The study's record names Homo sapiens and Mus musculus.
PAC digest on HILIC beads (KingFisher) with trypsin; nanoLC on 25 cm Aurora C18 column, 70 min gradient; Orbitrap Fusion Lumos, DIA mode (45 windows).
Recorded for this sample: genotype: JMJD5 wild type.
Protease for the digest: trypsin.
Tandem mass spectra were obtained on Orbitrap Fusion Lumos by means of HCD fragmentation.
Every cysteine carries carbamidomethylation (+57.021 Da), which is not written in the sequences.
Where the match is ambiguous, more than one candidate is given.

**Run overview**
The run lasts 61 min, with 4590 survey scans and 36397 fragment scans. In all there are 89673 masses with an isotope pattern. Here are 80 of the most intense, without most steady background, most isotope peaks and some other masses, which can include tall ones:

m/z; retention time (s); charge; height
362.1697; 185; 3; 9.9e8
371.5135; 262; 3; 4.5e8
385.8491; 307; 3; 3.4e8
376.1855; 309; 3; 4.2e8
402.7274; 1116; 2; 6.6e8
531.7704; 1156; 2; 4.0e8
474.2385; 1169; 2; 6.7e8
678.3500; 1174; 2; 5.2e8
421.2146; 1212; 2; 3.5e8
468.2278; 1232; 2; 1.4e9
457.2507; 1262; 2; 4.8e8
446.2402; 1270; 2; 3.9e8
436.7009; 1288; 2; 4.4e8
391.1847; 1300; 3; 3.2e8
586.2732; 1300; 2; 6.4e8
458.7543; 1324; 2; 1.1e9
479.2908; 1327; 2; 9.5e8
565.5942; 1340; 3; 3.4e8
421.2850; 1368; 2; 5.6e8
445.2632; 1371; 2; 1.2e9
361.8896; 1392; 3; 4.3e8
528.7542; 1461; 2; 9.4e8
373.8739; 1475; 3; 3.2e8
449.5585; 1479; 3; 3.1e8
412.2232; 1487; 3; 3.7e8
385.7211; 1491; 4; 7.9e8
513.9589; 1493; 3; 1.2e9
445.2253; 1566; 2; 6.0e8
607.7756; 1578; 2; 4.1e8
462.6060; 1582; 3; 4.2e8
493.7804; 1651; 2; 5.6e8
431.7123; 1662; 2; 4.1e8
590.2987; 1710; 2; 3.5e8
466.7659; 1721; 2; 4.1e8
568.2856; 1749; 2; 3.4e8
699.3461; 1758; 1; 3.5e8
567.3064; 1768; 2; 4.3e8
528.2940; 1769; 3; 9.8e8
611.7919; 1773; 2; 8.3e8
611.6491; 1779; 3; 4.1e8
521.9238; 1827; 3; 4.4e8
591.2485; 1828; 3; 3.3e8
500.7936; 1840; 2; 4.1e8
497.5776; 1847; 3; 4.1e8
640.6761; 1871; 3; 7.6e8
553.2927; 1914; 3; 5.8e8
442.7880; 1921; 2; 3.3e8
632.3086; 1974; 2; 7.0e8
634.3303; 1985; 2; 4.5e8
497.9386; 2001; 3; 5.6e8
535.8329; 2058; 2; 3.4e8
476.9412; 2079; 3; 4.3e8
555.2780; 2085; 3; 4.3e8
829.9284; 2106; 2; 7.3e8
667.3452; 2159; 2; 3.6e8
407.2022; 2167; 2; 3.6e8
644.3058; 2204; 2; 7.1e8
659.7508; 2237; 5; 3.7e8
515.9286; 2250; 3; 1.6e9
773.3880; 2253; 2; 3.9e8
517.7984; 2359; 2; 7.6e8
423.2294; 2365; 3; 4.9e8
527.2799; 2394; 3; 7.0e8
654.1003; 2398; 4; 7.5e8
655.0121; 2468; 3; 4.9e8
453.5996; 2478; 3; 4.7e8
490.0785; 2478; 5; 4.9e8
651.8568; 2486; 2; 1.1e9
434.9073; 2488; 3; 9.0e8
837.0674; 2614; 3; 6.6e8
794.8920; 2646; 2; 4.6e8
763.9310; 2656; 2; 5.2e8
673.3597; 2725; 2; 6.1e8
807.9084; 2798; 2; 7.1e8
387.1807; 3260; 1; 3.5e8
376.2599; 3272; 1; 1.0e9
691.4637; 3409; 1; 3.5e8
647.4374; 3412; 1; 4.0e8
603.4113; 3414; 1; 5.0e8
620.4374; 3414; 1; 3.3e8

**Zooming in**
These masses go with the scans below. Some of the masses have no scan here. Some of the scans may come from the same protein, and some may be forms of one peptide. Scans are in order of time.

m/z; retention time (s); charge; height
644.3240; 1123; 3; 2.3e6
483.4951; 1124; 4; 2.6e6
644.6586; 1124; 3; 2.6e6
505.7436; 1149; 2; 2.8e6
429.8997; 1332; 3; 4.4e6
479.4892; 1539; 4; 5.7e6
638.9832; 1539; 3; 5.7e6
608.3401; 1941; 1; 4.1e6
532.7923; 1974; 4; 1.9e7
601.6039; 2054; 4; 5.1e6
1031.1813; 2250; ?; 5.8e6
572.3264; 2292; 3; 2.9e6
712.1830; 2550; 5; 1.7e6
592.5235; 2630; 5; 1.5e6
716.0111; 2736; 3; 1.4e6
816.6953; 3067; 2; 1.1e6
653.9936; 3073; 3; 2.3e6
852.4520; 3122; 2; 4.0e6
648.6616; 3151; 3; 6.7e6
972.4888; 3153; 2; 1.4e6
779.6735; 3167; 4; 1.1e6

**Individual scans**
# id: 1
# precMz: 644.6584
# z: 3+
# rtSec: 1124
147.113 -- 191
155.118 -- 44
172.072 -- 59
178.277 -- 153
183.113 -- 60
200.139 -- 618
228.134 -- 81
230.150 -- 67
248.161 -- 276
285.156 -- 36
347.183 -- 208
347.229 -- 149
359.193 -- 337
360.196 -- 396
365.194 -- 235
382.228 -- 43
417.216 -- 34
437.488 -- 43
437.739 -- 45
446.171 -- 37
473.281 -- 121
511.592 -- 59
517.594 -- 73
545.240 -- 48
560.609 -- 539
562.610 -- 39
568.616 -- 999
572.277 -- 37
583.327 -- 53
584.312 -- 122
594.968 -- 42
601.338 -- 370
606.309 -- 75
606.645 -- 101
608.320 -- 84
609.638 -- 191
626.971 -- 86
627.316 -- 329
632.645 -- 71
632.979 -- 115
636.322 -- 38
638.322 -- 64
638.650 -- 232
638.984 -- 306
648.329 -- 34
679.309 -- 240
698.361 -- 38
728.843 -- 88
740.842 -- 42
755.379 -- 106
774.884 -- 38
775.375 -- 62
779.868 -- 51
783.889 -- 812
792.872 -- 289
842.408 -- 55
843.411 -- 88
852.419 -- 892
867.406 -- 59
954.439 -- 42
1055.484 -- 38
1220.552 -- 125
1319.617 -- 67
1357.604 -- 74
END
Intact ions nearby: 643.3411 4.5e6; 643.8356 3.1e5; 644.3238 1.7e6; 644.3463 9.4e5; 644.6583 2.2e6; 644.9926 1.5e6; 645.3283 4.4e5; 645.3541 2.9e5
Best candidate: NIHGNALRTSGSSSSDVTK via the M+1 peak (99%)
Peak annotations:
ion	m/z
y(1)	147.113
y(2)	248.161
y(3)	347.229
y(6)	636.322
y(9)	867.406
y(10)	954.439
y(11)	1055.484
y(14) 2+	698.361
y(15) 2+	755.379
y(16) 2+	783.889
y(17) 2+	852.419
y(17) 3+	568.616
y(18) 3+	606.309
b(2)	228.134
b(3)	365.194
b(13) 2+	648.329
b(16) 2+	792.872
b(17) 2+	842.408
y(2)-H2O	230.150
y(16)-H2O 2+	774.884
y(16)-NH3 2+	775.375
y(17)-H2O 2+	843.411
b(3)-H2O	347.183
a(2)	200.139
precursor-H2O 3+	638.322
precursor-NH3 3+	638.650
GN internal	172.072
y(18) 3+ isotope	606.645
precursor-NH3 3+ isotope	638.984

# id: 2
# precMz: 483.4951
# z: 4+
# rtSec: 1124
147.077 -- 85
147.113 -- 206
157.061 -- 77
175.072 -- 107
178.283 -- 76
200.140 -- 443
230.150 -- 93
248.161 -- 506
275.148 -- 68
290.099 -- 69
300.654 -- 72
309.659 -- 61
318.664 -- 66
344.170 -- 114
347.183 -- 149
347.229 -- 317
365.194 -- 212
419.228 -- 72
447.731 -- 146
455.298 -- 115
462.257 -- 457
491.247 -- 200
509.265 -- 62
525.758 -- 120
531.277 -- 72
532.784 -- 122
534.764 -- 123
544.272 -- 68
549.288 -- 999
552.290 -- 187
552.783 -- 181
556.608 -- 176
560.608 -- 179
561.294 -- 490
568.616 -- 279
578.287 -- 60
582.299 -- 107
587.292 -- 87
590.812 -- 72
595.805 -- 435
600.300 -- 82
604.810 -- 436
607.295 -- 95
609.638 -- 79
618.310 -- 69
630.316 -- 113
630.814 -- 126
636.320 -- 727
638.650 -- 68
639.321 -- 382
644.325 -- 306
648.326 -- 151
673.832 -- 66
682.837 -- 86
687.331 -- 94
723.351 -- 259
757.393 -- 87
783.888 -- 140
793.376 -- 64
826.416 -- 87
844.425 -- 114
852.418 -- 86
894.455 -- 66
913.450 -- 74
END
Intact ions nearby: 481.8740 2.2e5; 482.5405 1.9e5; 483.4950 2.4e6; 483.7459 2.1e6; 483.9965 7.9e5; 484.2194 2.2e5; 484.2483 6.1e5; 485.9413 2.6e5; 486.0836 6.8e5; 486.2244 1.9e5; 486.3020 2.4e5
Best candidate: NIHGNALRTSGSSSSDVTK (99%)
Peak annotations:
ion	m/z
y(1)	147.113
y(2)	248.161
y(3)	347.229
y(4)	462.257
y(5)	549.288
y(5) 2+	275.148
y(6)	636.320
y(6) 2+	318.664
y(7)	723.351
y(16) 2+	783.888
y(17) 2+	852.418
y(17) 3+	568.616
b(3)	365.194
b(6)	607.295
b(10) 2+	532.784
b(11) 2+	561.294
b(12) 2+	604.810
b(13) 2+	648.326
y(2)-H2O	230.150
y(5)-H2O	531.277
y(6)-H2O	618.310
y(6)-H2O 2+	309.659
b(3)-H2O	347.183
b(11)-H2O 2+	552.290
b(11)-NH3 2+	552.783
b(12)-H2O 2+	595.805
b(13)-H2O 2+	639.321
b(14)-H2O 2+	682.837
a(2)	200.140
precursor 3+	644.325
SS-CO internal	147.077
SS-H2O internal	157.061
SS internal	175.072
SSD internal	290.099

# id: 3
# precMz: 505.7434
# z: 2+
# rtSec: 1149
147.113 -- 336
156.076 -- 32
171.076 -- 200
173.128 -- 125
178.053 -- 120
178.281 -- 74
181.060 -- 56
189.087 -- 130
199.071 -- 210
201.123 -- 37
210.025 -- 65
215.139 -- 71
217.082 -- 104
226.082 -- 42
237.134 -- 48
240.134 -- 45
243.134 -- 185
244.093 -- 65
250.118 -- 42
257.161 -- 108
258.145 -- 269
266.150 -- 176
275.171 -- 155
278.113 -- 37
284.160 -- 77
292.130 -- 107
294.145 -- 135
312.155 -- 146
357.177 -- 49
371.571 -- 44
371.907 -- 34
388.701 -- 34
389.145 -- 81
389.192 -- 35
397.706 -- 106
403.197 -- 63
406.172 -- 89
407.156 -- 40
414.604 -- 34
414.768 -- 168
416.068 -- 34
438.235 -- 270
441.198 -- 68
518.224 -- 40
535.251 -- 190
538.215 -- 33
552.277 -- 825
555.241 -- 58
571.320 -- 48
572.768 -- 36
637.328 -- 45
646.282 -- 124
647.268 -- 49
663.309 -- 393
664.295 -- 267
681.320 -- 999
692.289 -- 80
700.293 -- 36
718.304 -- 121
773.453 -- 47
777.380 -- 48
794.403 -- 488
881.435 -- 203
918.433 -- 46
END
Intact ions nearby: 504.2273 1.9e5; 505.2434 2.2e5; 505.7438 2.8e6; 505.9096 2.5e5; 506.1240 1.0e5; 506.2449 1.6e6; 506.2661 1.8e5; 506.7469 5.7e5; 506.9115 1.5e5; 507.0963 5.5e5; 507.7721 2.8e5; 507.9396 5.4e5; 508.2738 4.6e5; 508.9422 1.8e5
Best candidate: ESLENYQK (99%)
Peak annotations:
ion	m/z
y(1)	147.113
y(2)	275.171
y(3)	438.235
y(4)	552.277
y(5)	681.320
y(6)	794.403
y(6) 2+	397.706
y(7)	881.435
b(2)	217.082
y(2)-H2O	257.161
y(2)-NH3	258.145
y(4)-NH3	535.251
y(5)-H2O	663.309
y(5)-NH3	664.295
y(6)-NH3	777.380
y(6)-H2O 2+	388.701
y(6)-NH3 2+	389.192
b(2)-H2O	199.071
b(3)-H2O	312.155
b(4)-H2O	441.198
b(5)-H2O	555.241
b(6)-H2O	718.304
a(2)	189.087
SL-CO internal	173.128
SL internal	201.123
LE-CO internal	215.139
EN-H2O internal	226.082
LE internal	243.134
EN internal	244.093
NY-CO internal	250.118
NY internal	278.113
YQ internal	292.130
LEN internal	357.177
ENY-H2O internal	389.145
NYQ internal	406.172
ENY internal	407.156

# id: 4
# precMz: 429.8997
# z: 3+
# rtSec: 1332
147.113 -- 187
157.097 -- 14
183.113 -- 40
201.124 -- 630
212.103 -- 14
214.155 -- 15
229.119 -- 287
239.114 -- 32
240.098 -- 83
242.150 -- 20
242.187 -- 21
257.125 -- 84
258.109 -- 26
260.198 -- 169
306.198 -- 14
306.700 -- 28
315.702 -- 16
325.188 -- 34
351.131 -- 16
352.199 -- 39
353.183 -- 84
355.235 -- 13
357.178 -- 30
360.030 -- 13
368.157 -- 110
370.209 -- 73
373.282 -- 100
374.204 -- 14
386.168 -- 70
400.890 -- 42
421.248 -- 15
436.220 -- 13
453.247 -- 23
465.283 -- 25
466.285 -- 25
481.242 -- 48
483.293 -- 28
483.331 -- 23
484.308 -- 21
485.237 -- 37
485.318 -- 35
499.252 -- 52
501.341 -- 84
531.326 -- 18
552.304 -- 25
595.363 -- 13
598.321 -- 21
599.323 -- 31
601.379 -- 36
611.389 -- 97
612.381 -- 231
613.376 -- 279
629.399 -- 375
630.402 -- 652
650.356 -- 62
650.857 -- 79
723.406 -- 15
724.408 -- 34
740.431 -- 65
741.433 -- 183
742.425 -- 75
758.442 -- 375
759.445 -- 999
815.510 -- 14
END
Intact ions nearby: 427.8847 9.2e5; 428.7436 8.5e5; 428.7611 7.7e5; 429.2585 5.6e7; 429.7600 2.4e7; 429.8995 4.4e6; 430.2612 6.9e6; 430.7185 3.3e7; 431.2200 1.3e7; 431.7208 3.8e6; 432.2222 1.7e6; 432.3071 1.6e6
Best candidate: SPCQTLGGRALK (90%)
Peak annotations:
ion	m/z
y(1)	147.113
y(2)	260.198
y(6)	601.379
y(8)	815.510
y(10) 2+	552.304
y(11) 3+	400.890
y(2)-H2O	242.187
a(2)	157.097
Likely also present: VEQQILK, 2+, precursor 429.26. Ions: b(2) 229.119, b(3) 357.178, y(3) 373.282, b(4) 485.237, y(4) 501.341, b(5) 598.321, y(5) 629.399, y(6) 758.442

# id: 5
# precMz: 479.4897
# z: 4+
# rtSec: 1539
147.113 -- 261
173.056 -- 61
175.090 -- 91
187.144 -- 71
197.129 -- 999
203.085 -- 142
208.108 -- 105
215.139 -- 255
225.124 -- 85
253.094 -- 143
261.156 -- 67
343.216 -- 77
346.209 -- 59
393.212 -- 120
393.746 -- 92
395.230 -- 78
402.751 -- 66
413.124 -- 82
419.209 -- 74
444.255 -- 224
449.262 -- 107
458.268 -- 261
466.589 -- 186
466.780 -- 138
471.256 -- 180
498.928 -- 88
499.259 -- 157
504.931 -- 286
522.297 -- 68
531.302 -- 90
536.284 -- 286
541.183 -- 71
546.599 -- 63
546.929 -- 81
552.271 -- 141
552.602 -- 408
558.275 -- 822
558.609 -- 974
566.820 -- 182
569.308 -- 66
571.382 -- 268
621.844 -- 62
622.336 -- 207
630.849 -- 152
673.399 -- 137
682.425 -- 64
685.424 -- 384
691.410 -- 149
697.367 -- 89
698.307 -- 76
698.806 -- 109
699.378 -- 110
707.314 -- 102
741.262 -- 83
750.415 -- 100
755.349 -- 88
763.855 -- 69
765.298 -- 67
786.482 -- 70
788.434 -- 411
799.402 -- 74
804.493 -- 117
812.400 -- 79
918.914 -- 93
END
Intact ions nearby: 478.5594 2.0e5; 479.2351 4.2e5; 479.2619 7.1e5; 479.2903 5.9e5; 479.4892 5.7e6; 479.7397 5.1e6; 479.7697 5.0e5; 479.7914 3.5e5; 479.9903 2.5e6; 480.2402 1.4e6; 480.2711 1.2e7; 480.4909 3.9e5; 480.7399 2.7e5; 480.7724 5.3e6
Best candidate: EICDHQAEQLSRTSLK (99%)
Peak annotations:
ion	m/z
y(1)	147.113
y(6)	691.410
y(6) 2+	346.209
y(7)	804.493
y(7) 2+	402.751
y(8) 2+	466.780
y(9) 2+	531.302
y(10) 2+	566.820
y(11) 2+	630.849
y(12) 2+	699.378
y(12) 3+	466.589
y(13) 3+	504.931
y(14) 3+	558.275
y(6)-H2O	673.399
y(7)-H2O	786.482
y(7)-H2O 2+	393.746
y(8)-NH3 2+	458.268
y(9)-H2O 2+	522.297
y(11)-H2O 2+	621.844
y(11)-NH3 2+	622.336
b(2)-H2O	225.124
b(6)-H2O	765.298
a(2)	215.139
CDH internal	413.124
CDHQ internal	541.183
y(14) 3+ isotope	558.609

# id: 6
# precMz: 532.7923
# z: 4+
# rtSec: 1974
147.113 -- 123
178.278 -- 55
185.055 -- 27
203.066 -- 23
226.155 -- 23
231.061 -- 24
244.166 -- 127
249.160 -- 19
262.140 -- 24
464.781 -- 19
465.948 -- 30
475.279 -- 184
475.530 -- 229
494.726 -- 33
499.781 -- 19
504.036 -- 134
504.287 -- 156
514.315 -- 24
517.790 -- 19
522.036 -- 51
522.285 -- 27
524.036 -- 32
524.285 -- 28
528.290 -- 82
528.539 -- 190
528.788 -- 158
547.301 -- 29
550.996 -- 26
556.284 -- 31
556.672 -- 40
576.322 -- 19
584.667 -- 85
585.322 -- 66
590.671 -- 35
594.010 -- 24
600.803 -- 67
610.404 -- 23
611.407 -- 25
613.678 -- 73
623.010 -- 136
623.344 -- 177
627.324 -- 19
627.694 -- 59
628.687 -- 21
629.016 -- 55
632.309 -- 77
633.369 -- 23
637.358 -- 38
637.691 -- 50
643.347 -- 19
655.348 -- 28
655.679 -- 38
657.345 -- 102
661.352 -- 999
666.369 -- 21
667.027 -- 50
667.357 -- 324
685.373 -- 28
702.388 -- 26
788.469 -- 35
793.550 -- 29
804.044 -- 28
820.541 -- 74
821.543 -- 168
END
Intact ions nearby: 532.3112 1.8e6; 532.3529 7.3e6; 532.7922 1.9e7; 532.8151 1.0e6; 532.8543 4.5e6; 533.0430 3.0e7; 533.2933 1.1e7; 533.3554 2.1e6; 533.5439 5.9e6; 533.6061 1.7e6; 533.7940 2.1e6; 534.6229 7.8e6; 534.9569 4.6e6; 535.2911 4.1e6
Best candidate: DDTERTNRLVLIGRNLDK (50%); DDTERTNRLVLLGRNLDK (50%)
Peak annotations (top candidate):
ion	m/z
y(1)	147.113
y(2)	262.140
y(6)	702.388
y(8) 2+	464.781
y(9) 2+	514.315
y(14) 3+	556.672
y(16) 3+	633.369
y(16) 4+	475.279
y(17) 4+	504.036
b(2)	231.061
b(8) 2+	494.726
b(10) 2+	600.803
b(11) 2+	657.345
b(14) 3+	547.301
b(16) 3+	623.010
b(17) 3+	661.352
a(2)	203.066
precursor-H2O 4+	528.290
precursor-NH3 4+	528.539
y(16) 4+ isotope	475.530
y(17) 4+ isotope	504.287
precursor-NH3 4+ isotope	528.788
b(16) 3+ isotope	623.344

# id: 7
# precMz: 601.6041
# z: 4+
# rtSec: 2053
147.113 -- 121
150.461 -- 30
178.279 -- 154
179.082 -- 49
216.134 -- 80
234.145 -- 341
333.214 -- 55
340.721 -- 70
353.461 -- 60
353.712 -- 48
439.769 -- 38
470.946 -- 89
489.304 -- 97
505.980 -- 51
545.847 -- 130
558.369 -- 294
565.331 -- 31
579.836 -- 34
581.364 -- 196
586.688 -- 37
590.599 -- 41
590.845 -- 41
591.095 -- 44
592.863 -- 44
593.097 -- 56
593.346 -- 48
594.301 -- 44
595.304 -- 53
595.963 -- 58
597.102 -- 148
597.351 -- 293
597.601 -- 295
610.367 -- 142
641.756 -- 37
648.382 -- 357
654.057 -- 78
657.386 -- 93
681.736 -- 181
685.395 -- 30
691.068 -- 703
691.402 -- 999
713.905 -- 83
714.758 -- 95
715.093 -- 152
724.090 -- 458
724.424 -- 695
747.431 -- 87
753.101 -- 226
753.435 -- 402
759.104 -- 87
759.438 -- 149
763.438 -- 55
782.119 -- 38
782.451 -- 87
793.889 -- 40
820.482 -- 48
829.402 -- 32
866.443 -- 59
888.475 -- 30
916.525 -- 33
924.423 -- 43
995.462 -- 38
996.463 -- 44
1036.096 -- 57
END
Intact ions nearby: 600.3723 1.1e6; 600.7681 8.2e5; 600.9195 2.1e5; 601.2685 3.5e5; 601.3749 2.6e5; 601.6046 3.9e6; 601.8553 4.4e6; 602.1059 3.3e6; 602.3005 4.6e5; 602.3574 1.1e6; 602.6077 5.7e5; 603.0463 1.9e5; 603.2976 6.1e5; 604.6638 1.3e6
Best candidate: RGRAPQVLVLAPTRELANQVSK (99%)
Peak annotations:
ion	m/z
y(1)	147.113
y(2)	234.145
y(3)	333.214
y(7)	759.438
y(8)	888.475
y(13) 2+	713.905
y(14) 2+	763.438
b(8) 2+	439.769
b(9) 2+	489.304
b(10) 2+	545.847
b(11) 2+	581.364
b(14) 3+	505.980
b(16) 3+	586.688
b(17) 3+	610.367
b(18) 3+	648.382
b(19) 2+	1036.096
b(19) 3+	691.068
b(20) 3+	724.090
b(21) 3+	753.101
y(2)-H2O	216.134
b(7)-H2O	747.431
precursor-H2O 4+	597.102
precursor-NH3 4+	597.351
precursor-NH3 4+ isotope	597.601
b(19) 3+ isotope	691.402
b(20) 3+ isotope	724.424
b(21) 3+ isotope	753.435

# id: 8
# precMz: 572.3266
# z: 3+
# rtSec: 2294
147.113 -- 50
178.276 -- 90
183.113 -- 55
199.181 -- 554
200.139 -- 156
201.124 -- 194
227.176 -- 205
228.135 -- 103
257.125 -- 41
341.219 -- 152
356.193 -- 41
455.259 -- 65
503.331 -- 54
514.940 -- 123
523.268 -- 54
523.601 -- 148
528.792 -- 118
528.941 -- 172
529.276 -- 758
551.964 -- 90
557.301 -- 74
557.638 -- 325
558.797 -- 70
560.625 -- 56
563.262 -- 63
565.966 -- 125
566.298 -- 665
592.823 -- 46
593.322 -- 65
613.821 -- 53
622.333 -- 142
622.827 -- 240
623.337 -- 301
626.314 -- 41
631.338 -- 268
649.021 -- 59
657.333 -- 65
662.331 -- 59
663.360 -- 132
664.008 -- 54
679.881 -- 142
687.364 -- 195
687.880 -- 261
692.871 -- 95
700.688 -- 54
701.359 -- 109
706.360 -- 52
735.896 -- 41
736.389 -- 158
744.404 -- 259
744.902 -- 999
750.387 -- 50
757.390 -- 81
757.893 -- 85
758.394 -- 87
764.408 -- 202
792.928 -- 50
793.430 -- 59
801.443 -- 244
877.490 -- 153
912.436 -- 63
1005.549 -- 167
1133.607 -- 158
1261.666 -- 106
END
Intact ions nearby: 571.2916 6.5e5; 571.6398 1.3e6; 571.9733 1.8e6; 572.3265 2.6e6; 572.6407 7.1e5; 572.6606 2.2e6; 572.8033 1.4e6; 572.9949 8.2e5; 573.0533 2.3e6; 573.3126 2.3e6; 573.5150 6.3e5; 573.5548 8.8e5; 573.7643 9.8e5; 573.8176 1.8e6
Best candidate: LLNIQQQLTCSLRK (99%)
Peak annotations:
ion	m/z
y(1)	147.113
y(4)	503.331
y(5)	663.360
y(6)	764.408
y(7)	877.490
y(8)	1005.549
y(9)	1133.607
y(10)	1261.666
y(10) 2+	631.338
y(11) 2+	687.880
y(12) 2+	744.902
y(13) 2+	801.443
b(2)	227.176
b(3)	341.219
y(3)-NH3 2+	200.139
y(9)-NH3 2+	558.797
y(10)-H2O 2+	622.333
y(10)-NH3 2+	622.827
y(12)-H2O 2+	735.896
y(12)-NH3 2+	736.389
y(13)-NH3 2+	792.928
a(2)	199.181
SL-H2O internal	183.113
SL internal	201.124
LN internal	228.135
QQ internal	257.125
NIQ internal	356.193
y(13)-NH3 2+ isotope	793.430

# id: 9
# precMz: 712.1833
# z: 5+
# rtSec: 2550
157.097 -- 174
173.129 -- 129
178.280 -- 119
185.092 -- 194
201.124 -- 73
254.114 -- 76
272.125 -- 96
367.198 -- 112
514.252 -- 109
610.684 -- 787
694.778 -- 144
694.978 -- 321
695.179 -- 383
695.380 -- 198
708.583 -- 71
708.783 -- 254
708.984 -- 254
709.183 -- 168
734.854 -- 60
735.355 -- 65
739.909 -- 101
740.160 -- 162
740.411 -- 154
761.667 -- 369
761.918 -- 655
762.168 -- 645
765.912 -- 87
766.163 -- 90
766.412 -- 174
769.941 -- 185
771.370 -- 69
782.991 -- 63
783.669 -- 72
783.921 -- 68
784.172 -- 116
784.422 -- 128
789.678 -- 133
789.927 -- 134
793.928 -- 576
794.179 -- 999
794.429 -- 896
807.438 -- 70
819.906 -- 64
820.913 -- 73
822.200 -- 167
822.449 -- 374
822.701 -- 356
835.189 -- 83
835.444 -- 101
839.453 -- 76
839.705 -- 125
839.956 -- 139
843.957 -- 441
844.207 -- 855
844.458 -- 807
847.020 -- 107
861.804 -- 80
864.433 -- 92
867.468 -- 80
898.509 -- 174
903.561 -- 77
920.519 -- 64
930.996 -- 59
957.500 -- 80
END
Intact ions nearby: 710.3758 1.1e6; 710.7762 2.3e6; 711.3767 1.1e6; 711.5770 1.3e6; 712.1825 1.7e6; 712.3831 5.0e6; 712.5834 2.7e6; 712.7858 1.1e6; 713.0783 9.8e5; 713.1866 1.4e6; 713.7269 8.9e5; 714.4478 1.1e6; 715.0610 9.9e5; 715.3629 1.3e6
Best candidate: SPSLESLSRPPSLGFGDTRLLSASTRAWKPQSK (60%)
Peak annotations:
ion	m/z
y(16) 3+	610.684
y(24) 3+	867.468
y(32) 5+	694.778
b(2)	185.092
b(3)	272.125
b(5)	514.252
b(9)	957.500
b(17) 2+	864.433
b(3)-H2O	254.114
b(4)-H2O	367.198
a(2)	157.097
precursor-H2O 5+	708.583
precursor-NH3 5+	708.783
y(32) 5+ isotope	694.978
y(32) 5+ 2nd isotope	695.179
y(32) 5+ 3rd isotope	695.380
precursor-NH3 5+ isotope	708.984
precursor-NH3 5+ 2nd isotope	709.183

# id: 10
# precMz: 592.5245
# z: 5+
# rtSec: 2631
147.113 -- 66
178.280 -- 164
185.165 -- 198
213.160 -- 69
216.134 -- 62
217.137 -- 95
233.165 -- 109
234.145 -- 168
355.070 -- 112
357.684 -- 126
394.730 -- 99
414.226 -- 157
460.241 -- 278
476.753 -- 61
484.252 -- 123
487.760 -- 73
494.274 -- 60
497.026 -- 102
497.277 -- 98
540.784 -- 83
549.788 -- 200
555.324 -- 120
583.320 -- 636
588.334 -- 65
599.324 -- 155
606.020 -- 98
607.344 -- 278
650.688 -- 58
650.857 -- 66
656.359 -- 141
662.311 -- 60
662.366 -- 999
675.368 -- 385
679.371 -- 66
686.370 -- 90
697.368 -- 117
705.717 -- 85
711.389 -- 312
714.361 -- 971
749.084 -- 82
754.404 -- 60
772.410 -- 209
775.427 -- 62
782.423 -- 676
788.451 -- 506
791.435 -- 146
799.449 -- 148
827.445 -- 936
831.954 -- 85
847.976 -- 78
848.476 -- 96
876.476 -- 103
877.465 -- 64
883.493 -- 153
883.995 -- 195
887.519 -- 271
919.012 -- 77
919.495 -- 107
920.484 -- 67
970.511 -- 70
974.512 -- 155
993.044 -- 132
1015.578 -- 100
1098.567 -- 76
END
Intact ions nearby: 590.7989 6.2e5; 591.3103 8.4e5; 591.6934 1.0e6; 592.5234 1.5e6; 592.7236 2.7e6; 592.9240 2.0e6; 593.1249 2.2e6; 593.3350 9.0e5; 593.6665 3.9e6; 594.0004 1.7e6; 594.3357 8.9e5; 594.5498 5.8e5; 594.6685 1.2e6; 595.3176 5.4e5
Best candidate: ERPTVMLFPFRNLGSPTQVISKPESK (99%)
Peak annotations:
ion	m/z
y(1)	147.113
y(2)	234.145
y(4)	460.241
y(5)	588.334
y(6)	675.368
y(7)	788.451
y(7) 2+	394.730
y(8)	887.519
y(9)	1015.578
y(11) 2+	607.344
y(12) 2+	650.857
y(13) 2+	679.371
y(18) 2+	993.044
y(18) 3+	662.366
y(19) 3+	711.389
y(20) 3+	749.084
b(4)	484.252
b(5)	583.320
b(6)	714.361
b(6) 2+	357.684
b(7)	827.445
b(7) 2+	414.226
b(8)	974.512
b(8) 2+	487.760
y(2)-H2O	216.134
a(5)	555.324
a(6)	686.370
a(7)	799.449
VI-CO internal	185.165
VI internal	213.160

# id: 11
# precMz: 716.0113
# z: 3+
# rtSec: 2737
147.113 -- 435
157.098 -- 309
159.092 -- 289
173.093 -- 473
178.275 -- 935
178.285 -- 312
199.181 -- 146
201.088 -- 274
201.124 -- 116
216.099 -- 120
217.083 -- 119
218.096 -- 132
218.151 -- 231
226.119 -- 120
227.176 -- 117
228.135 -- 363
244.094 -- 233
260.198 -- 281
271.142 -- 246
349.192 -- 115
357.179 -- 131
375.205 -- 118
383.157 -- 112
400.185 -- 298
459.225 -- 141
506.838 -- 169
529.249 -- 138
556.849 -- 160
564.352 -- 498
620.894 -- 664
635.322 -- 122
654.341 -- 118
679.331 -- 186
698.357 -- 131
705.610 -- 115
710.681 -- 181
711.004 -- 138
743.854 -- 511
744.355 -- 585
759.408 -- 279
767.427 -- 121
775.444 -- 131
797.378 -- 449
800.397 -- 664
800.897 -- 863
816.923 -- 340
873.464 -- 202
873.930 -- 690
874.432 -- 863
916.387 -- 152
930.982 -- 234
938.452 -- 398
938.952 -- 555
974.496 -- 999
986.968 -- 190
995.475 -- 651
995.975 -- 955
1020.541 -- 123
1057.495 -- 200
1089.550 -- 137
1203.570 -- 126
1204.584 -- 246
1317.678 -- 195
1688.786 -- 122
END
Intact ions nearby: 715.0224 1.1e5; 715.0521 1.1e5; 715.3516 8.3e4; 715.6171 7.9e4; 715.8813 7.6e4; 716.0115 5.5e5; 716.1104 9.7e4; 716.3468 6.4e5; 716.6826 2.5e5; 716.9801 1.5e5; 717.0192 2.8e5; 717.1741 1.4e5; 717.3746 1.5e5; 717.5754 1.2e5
Best candidate: (+43.01)-LNEFLELERHNNNMMAK (85%)
Peak annotations:
ion	m/z
y(1)	147.113
y(2)	218.151
y(3)	349.192
y(11) 2+	679.331
y(12) 2+	743.854
y(13) 2+	800.397
y(14) 2+	873.930
y(15) 2+	938.452
y(16) 2+	995.475
b(1)	157.098
b(2)	271.142
b(3)	400.185
y(2)-NH3	201.124
y(16)-NH3 2+	986.968
b(3)-NH3	383.157
b(4)-H2O	529.249
y(12) 2+ isotope	744.355
y(13) 2+ isotope	800.897
y(14) 2+ isotope	874.432
y(15) 2+ isotope	938.952
y(16) 2+ isotope	995.975

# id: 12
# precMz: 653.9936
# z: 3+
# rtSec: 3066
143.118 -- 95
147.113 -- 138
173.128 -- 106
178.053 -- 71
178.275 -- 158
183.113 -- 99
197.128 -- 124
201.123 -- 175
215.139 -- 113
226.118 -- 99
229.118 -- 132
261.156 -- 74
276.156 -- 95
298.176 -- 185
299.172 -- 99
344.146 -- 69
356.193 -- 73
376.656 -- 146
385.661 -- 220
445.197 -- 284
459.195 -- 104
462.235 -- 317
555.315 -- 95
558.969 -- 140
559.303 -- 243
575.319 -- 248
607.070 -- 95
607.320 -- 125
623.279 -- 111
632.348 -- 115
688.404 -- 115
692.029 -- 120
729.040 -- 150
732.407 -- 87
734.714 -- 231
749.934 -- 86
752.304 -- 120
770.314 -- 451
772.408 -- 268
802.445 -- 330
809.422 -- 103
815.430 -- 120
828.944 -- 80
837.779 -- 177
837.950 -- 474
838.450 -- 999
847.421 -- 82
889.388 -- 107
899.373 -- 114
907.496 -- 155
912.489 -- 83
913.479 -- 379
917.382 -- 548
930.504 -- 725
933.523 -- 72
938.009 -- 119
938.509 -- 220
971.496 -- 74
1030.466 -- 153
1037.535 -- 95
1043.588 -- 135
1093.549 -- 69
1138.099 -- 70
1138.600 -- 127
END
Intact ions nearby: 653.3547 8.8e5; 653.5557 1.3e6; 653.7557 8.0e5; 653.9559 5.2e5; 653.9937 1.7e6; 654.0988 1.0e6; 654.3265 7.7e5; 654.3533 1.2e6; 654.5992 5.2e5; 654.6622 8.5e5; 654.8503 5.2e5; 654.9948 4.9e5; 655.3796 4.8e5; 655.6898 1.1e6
Best candidate: EEHLNM(+15.99)FIQNLLWEK (99%)
Peak annotations:
ion	m/z
y(1)	147.113
y(2)	276.156
y(3)	462.235
y(4)	575.319
y(5)	688.404
y(6)	802.445
y(7)	930.504
y(8)	1043.588
b(5)	623.279
b(6)	770.314
b(6) 2+	385.661
b(7)	917.382
b(7) 2+	459.195
b(8)	1030.466
y(7)-H2O	912.489
y(7)-NH3	913.479
b(6)-H2O	752.304
b(6)-H2O 2+	376.656
b(7)-H2O	899.373
a(7)	889.388
IQN internal	356.193

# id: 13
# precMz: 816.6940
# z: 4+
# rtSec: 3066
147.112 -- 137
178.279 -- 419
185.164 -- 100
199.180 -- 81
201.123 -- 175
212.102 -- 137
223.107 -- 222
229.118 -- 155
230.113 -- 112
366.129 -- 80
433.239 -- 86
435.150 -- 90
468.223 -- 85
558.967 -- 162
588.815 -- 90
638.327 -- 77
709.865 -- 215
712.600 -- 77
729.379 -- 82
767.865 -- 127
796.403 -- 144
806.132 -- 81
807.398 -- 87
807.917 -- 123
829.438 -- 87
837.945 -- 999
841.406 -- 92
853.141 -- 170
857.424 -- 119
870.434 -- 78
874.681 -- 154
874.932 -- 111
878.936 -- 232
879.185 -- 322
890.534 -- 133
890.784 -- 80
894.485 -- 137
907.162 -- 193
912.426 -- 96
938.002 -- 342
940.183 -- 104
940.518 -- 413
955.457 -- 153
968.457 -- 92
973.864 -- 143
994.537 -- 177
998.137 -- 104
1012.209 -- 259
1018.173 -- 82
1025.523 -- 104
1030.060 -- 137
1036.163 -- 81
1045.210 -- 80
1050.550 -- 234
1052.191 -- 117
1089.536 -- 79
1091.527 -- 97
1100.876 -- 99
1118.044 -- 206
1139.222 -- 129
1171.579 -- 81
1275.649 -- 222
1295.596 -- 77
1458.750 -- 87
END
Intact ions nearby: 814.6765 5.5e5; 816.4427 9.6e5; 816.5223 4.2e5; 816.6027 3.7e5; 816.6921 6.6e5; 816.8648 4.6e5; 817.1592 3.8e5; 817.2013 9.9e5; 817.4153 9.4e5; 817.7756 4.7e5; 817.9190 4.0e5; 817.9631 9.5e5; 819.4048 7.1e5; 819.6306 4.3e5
Best candidate: LDDTVYLRDIALSLPQLPRELPSSHTNAK via the M+1 peak (99%)
Peak annotations:
ion	m/z
y(1)	147.112
y(4)	433.239
y(8)	841.406
y(15) 2+	837.945
y(15) 3+	558.967
y(16) 2+	894.485
y(17) 2+	938.002
y(18) 2+	994.537
y(19) 2+	1030.060
y(24) 3+	907.162
y(25) 3+	940.183
y(26) 3+	973.864
y(27) 3+	1012.209
y(28) 3+	1050.550
b(2)	229.118
b(9)	1091.527
b(11)	1275.649
b(11) 2+	638.327
y(15)-NH3 2+	829.438
b(13)-NH3	1458.750
b(13)-H2O 2+	729.379
a(2)	201.123
y(25) 3+ isotope	940.518

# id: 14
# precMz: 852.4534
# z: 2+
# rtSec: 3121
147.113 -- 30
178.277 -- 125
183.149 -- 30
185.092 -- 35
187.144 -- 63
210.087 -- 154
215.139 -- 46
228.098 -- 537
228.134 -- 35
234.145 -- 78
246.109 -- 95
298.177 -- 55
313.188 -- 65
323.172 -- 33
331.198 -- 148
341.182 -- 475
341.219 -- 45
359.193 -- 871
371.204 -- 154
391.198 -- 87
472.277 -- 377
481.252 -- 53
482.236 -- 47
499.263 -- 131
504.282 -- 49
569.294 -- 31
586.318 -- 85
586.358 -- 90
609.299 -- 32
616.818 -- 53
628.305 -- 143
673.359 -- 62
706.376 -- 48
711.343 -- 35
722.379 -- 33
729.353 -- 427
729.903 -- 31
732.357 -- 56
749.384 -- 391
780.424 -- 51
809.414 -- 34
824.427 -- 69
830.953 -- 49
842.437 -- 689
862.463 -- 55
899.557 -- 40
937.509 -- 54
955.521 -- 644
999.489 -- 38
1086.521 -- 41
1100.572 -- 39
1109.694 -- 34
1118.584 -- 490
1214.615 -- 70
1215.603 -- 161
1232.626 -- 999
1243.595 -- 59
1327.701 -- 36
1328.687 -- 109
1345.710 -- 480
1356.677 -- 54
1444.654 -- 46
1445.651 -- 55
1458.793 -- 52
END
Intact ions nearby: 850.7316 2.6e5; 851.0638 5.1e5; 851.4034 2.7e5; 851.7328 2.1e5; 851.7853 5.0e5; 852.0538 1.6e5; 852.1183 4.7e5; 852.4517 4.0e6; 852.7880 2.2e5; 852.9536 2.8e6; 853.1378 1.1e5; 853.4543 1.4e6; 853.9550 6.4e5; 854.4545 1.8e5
Best candidate: (+43.01)-TTLLNYILTEQHSK (90%)
Peak annotations:
ion	m/z
y(1)	147.113
y(2)	234.145
y(3)	371.204
y(4)	499.263
y(5)	628.305
y(6)	729.353
y(7)	842.437
y(8)	955.521
y(9)	1118.584
y(10)	1232.626
y(10) 2+	616.818
y(11)	1345.710
y(11) 2+	673.359
y(12)	1458.793
y(12) 2+	729.903
y(13) 2+	780.424
b(2)	246.109
b(3)	359.193
b(4)	472.277
b(5)	586.318
b(6)	749.384
b(7)	862.463
y(4)-H2O	481.252
y(4)-NH3	482.236
y(6)-H2O	711.343
y(7)-H2O	824.427
y(8)-H2O	937.509
y(9)-H2O	1100.572
y(10)-H2O	1214.615
y(10)-NH3	1215.603
y(11)-H2O	1327.701
y(11)-NH3	1328.687
b(2)-H2O	228.098
b(3)-H2O	341.182
b(5)-NH3	569.294
b(6)-NH3	732.357
a(3)	331.198
TL-CO internal	187.144
TL internal	215.139
LN internal	228.134
LLN internal	341.219
LNY internal	391.198
LLNY internal	504.282

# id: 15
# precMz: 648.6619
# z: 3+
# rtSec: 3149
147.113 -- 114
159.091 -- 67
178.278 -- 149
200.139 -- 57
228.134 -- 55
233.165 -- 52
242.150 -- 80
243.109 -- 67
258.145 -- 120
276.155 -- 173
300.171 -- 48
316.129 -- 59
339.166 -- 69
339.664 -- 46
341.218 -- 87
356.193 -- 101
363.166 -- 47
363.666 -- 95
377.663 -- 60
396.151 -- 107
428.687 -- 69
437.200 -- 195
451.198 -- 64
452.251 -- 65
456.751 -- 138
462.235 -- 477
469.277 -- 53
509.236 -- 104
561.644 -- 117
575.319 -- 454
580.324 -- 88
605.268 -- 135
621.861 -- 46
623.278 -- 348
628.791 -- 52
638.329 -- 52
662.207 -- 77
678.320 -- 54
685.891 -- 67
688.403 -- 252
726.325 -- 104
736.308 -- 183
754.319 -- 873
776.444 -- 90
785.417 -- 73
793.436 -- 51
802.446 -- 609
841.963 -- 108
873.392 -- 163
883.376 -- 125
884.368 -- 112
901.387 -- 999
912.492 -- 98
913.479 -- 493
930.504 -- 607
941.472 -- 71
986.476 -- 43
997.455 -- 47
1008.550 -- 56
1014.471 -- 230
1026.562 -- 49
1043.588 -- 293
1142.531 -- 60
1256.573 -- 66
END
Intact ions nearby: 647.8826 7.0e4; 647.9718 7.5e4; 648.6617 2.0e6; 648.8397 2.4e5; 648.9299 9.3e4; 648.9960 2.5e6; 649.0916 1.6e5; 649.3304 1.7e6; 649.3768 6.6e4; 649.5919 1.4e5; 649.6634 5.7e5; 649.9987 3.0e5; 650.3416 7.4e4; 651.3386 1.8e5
Against scan 12, the neutral mass is about 16.00 Da lighter. The peaks in common include that scan's y(1), y(2), y(3), y(4), y(5), y(6), y(7) and y(8). Moved by the same mass, divided by the ion's charge: that scan's b(6) to 754.319, b(6) 2+ to 377.663, b(7) to 901.387, b(7) 2+ to 451.198, b(8) to 1014.471.
Best candidate: EEHLNMFIQNLLWEK (99%)
Peak annotations:
ion	m/z
y(1)	147.113
y(2)	276.155
y(3)	462.235
y(4)	575.319
y(5)	688.403
y(6)	802.446
y(7)	930.504
y(8)	1043.588
b(3)	396.151
b(4)	509.236
b(5)	623.278
b(6)	754.319
b(6) 2+	377.663
b(7)	901.387
b(7) 2+	451.198
b(8)	1014.471
b(9)	1142.531
b(10)	1256.573
b(10) 2+	628.791
y(2)-H2O	258.145
y(6)-NH3	785.417
y(7)-H2O	912.492
y(7)-NH3	913.479
y(7)-H2O 2+	456.751
y(8)-NH3	1026.562
b(5)-H2O	605.268
b(6)-H2O	736.308
b(7)-H2O	883.376
b(7)-NH3	884.368
a(6)	726.325
a(7)	873.392
a(8)	986.476
LN-CO internal	200.139
LN internal	228.134
IQ internal	242.150
QN internal	243.109
LW internal	300.171
WE internal	316.129
NLL internal	341.218
IQN internal	356.193
IQNL internal	469.277
imm W	159.091

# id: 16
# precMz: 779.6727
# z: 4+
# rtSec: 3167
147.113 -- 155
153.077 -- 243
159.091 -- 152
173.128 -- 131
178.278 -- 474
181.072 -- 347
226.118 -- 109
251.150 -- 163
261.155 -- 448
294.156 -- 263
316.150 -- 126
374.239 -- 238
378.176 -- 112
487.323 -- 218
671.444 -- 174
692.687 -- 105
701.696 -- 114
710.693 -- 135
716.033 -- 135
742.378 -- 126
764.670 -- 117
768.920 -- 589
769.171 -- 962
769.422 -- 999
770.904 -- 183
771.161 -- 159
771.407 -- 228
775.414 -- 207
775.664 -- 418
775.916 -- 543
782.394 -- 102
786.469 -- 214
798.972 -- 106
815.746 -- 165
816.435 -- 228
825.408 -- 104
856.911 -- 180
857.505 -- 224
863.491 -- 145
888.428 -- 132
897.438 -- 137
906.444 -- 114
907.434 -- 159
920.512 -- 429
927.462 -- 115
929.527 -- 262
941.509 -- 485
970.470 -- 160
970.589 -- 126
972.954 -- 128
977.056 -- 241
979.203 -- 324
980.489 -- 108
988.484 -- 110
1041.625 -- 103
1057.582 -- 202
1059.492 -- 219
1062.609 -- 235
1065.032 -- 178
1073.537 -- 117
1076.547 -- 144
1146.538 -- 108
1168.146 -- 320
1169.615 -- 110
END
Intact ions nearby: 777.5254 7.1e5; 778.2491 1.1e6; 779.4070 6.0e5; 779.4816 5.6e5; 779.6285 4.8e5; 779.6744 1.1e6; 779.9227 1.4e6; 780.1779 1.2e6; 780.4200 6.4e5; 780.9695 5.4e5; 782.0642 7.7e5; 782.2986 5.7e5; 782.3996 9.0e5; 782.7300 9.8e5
Best candidate: (+43.01)-HLTEEKPDGLINEATRQVALADAILINK (80%)
Peak annotations:
ion	m/z
y(1)	147.113
y(2)	261.155
y(3)	374.239
y(4)	487.323
y(6)	671.444
y(7)	786.469
y(8)	857.505
y(9)	970.589
y(10)	1041.625
y(15) 2+	798.972
y(16) 2+	863.491
y(17) 2+	920.512
y(18) 2+	977.056
y(22) 2+	1168.146
y(26) 3+	941.509
y(27) 3+	979.203
b(1)	181.072
b(2)	294.156
b(17) 2+	988.484
b(19) 2+	1073.537
b(19) 3+	716.033
b(22) 3+	815.746
b(10)-NH3	1146.538
b(19)-NH3 2+	1065.032
a(1)	153.077
precursor-NH3 4+	775.414
precursor-NH3 4+ isotope	775.664
precursor-NH3 4+ 2nd isotope	775.916

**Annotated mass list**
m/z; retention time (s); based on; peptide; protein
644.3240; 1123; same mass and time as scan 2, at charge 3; NIHGNALRTSGSSSSDVTK; SPECC1
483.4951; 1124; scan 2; NIHGNALRTSGSSSSDVTK; SPECC1
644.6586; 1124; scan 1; NIHGNALRTSGSSSSDVTK via the M+1 peak; SPECC1
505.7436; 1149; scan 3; ESLENYQK; TINF2
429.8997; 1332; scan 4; SPCQTLGGRALK; TINF2
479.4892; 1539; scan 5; EICDHQAEQLSRTSLK; SPECC1
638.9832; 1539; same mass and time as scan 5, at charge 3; EICDHQAEQLSRTSLK; SPECC1
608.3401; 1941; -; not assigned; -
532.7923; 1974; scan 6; DDTERTNRLVLIGRNLDK (I or L uncertain); ZNG1A (or a close relative)
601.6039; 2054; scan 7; RGRAPQVLVLAPTRELANQVSK; DDX21
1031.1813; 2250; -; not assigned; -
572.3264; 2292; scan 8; LLNIQQQLTCSLRK; SPECC1
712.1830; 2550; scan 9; SPSLESLSRPPSLGFGDTRLLSASTRAWKPQSK (uncertain); SPECC1, if the peptide is right
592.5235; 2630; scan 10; ERPTVMLFPFRNLGSPTQVISKPESK; TINF2
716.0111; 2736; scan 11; (+43.01)-LNEFLELERHNNNMMAK; SPECC1
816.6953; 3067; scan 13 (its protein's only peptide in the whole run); LDDTVYLRDIALSLPQLPRELPSSHTNAK via the M+1 peak; FASTKD2 (rests on one peptide)
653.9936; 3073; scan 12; EEHLNM(+15.99)FIQNLLWEK; ZNG1A (or a close relative)
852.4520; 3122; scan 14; (+43.01)-TTLLNYILTEQHSK; ZNG1A (or a close relative)
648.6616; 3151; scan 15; EEHLNMFIQNLLWEK; ZNG1A (or a close relative)
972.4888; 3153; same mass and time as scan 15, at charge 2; EEHLNMFIQNLLWEK; ZNG1A (or a close relative)
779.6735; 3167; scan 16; (+43.01)-HLTEEKPDGLINEATRQVALADAILINK (uncertain); ZNG1A, if the peptide is right

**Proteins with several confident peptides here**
- Scans 1, 2, 5, 8 and 11: 4 peptides of Cytospin-B (SPECC1, Q5M775). These scans cover residues 303-321, 484-497, 519-535 and 631-646 of its 1068 residues. Scan 9 may belong here too.
- Scans 3, 4 and 10: 3 peptides of TERF1-interacting nuclear factor 2 (TINF2, Q9BSI4). These scans cover residues 281-306, 330-341 and 408-415 of its 451 residues.
- Scans 6, 12, 14 and 15: 3 peptides of Zinc-regulated GTPase metalloprotein activator 1A (ZNG1A, Q9BRT8). These scans cover residues 56-69, 287-301 and 349-366 of its 395 residues. Each could also come from a close relative. Scan 16 may belong here too.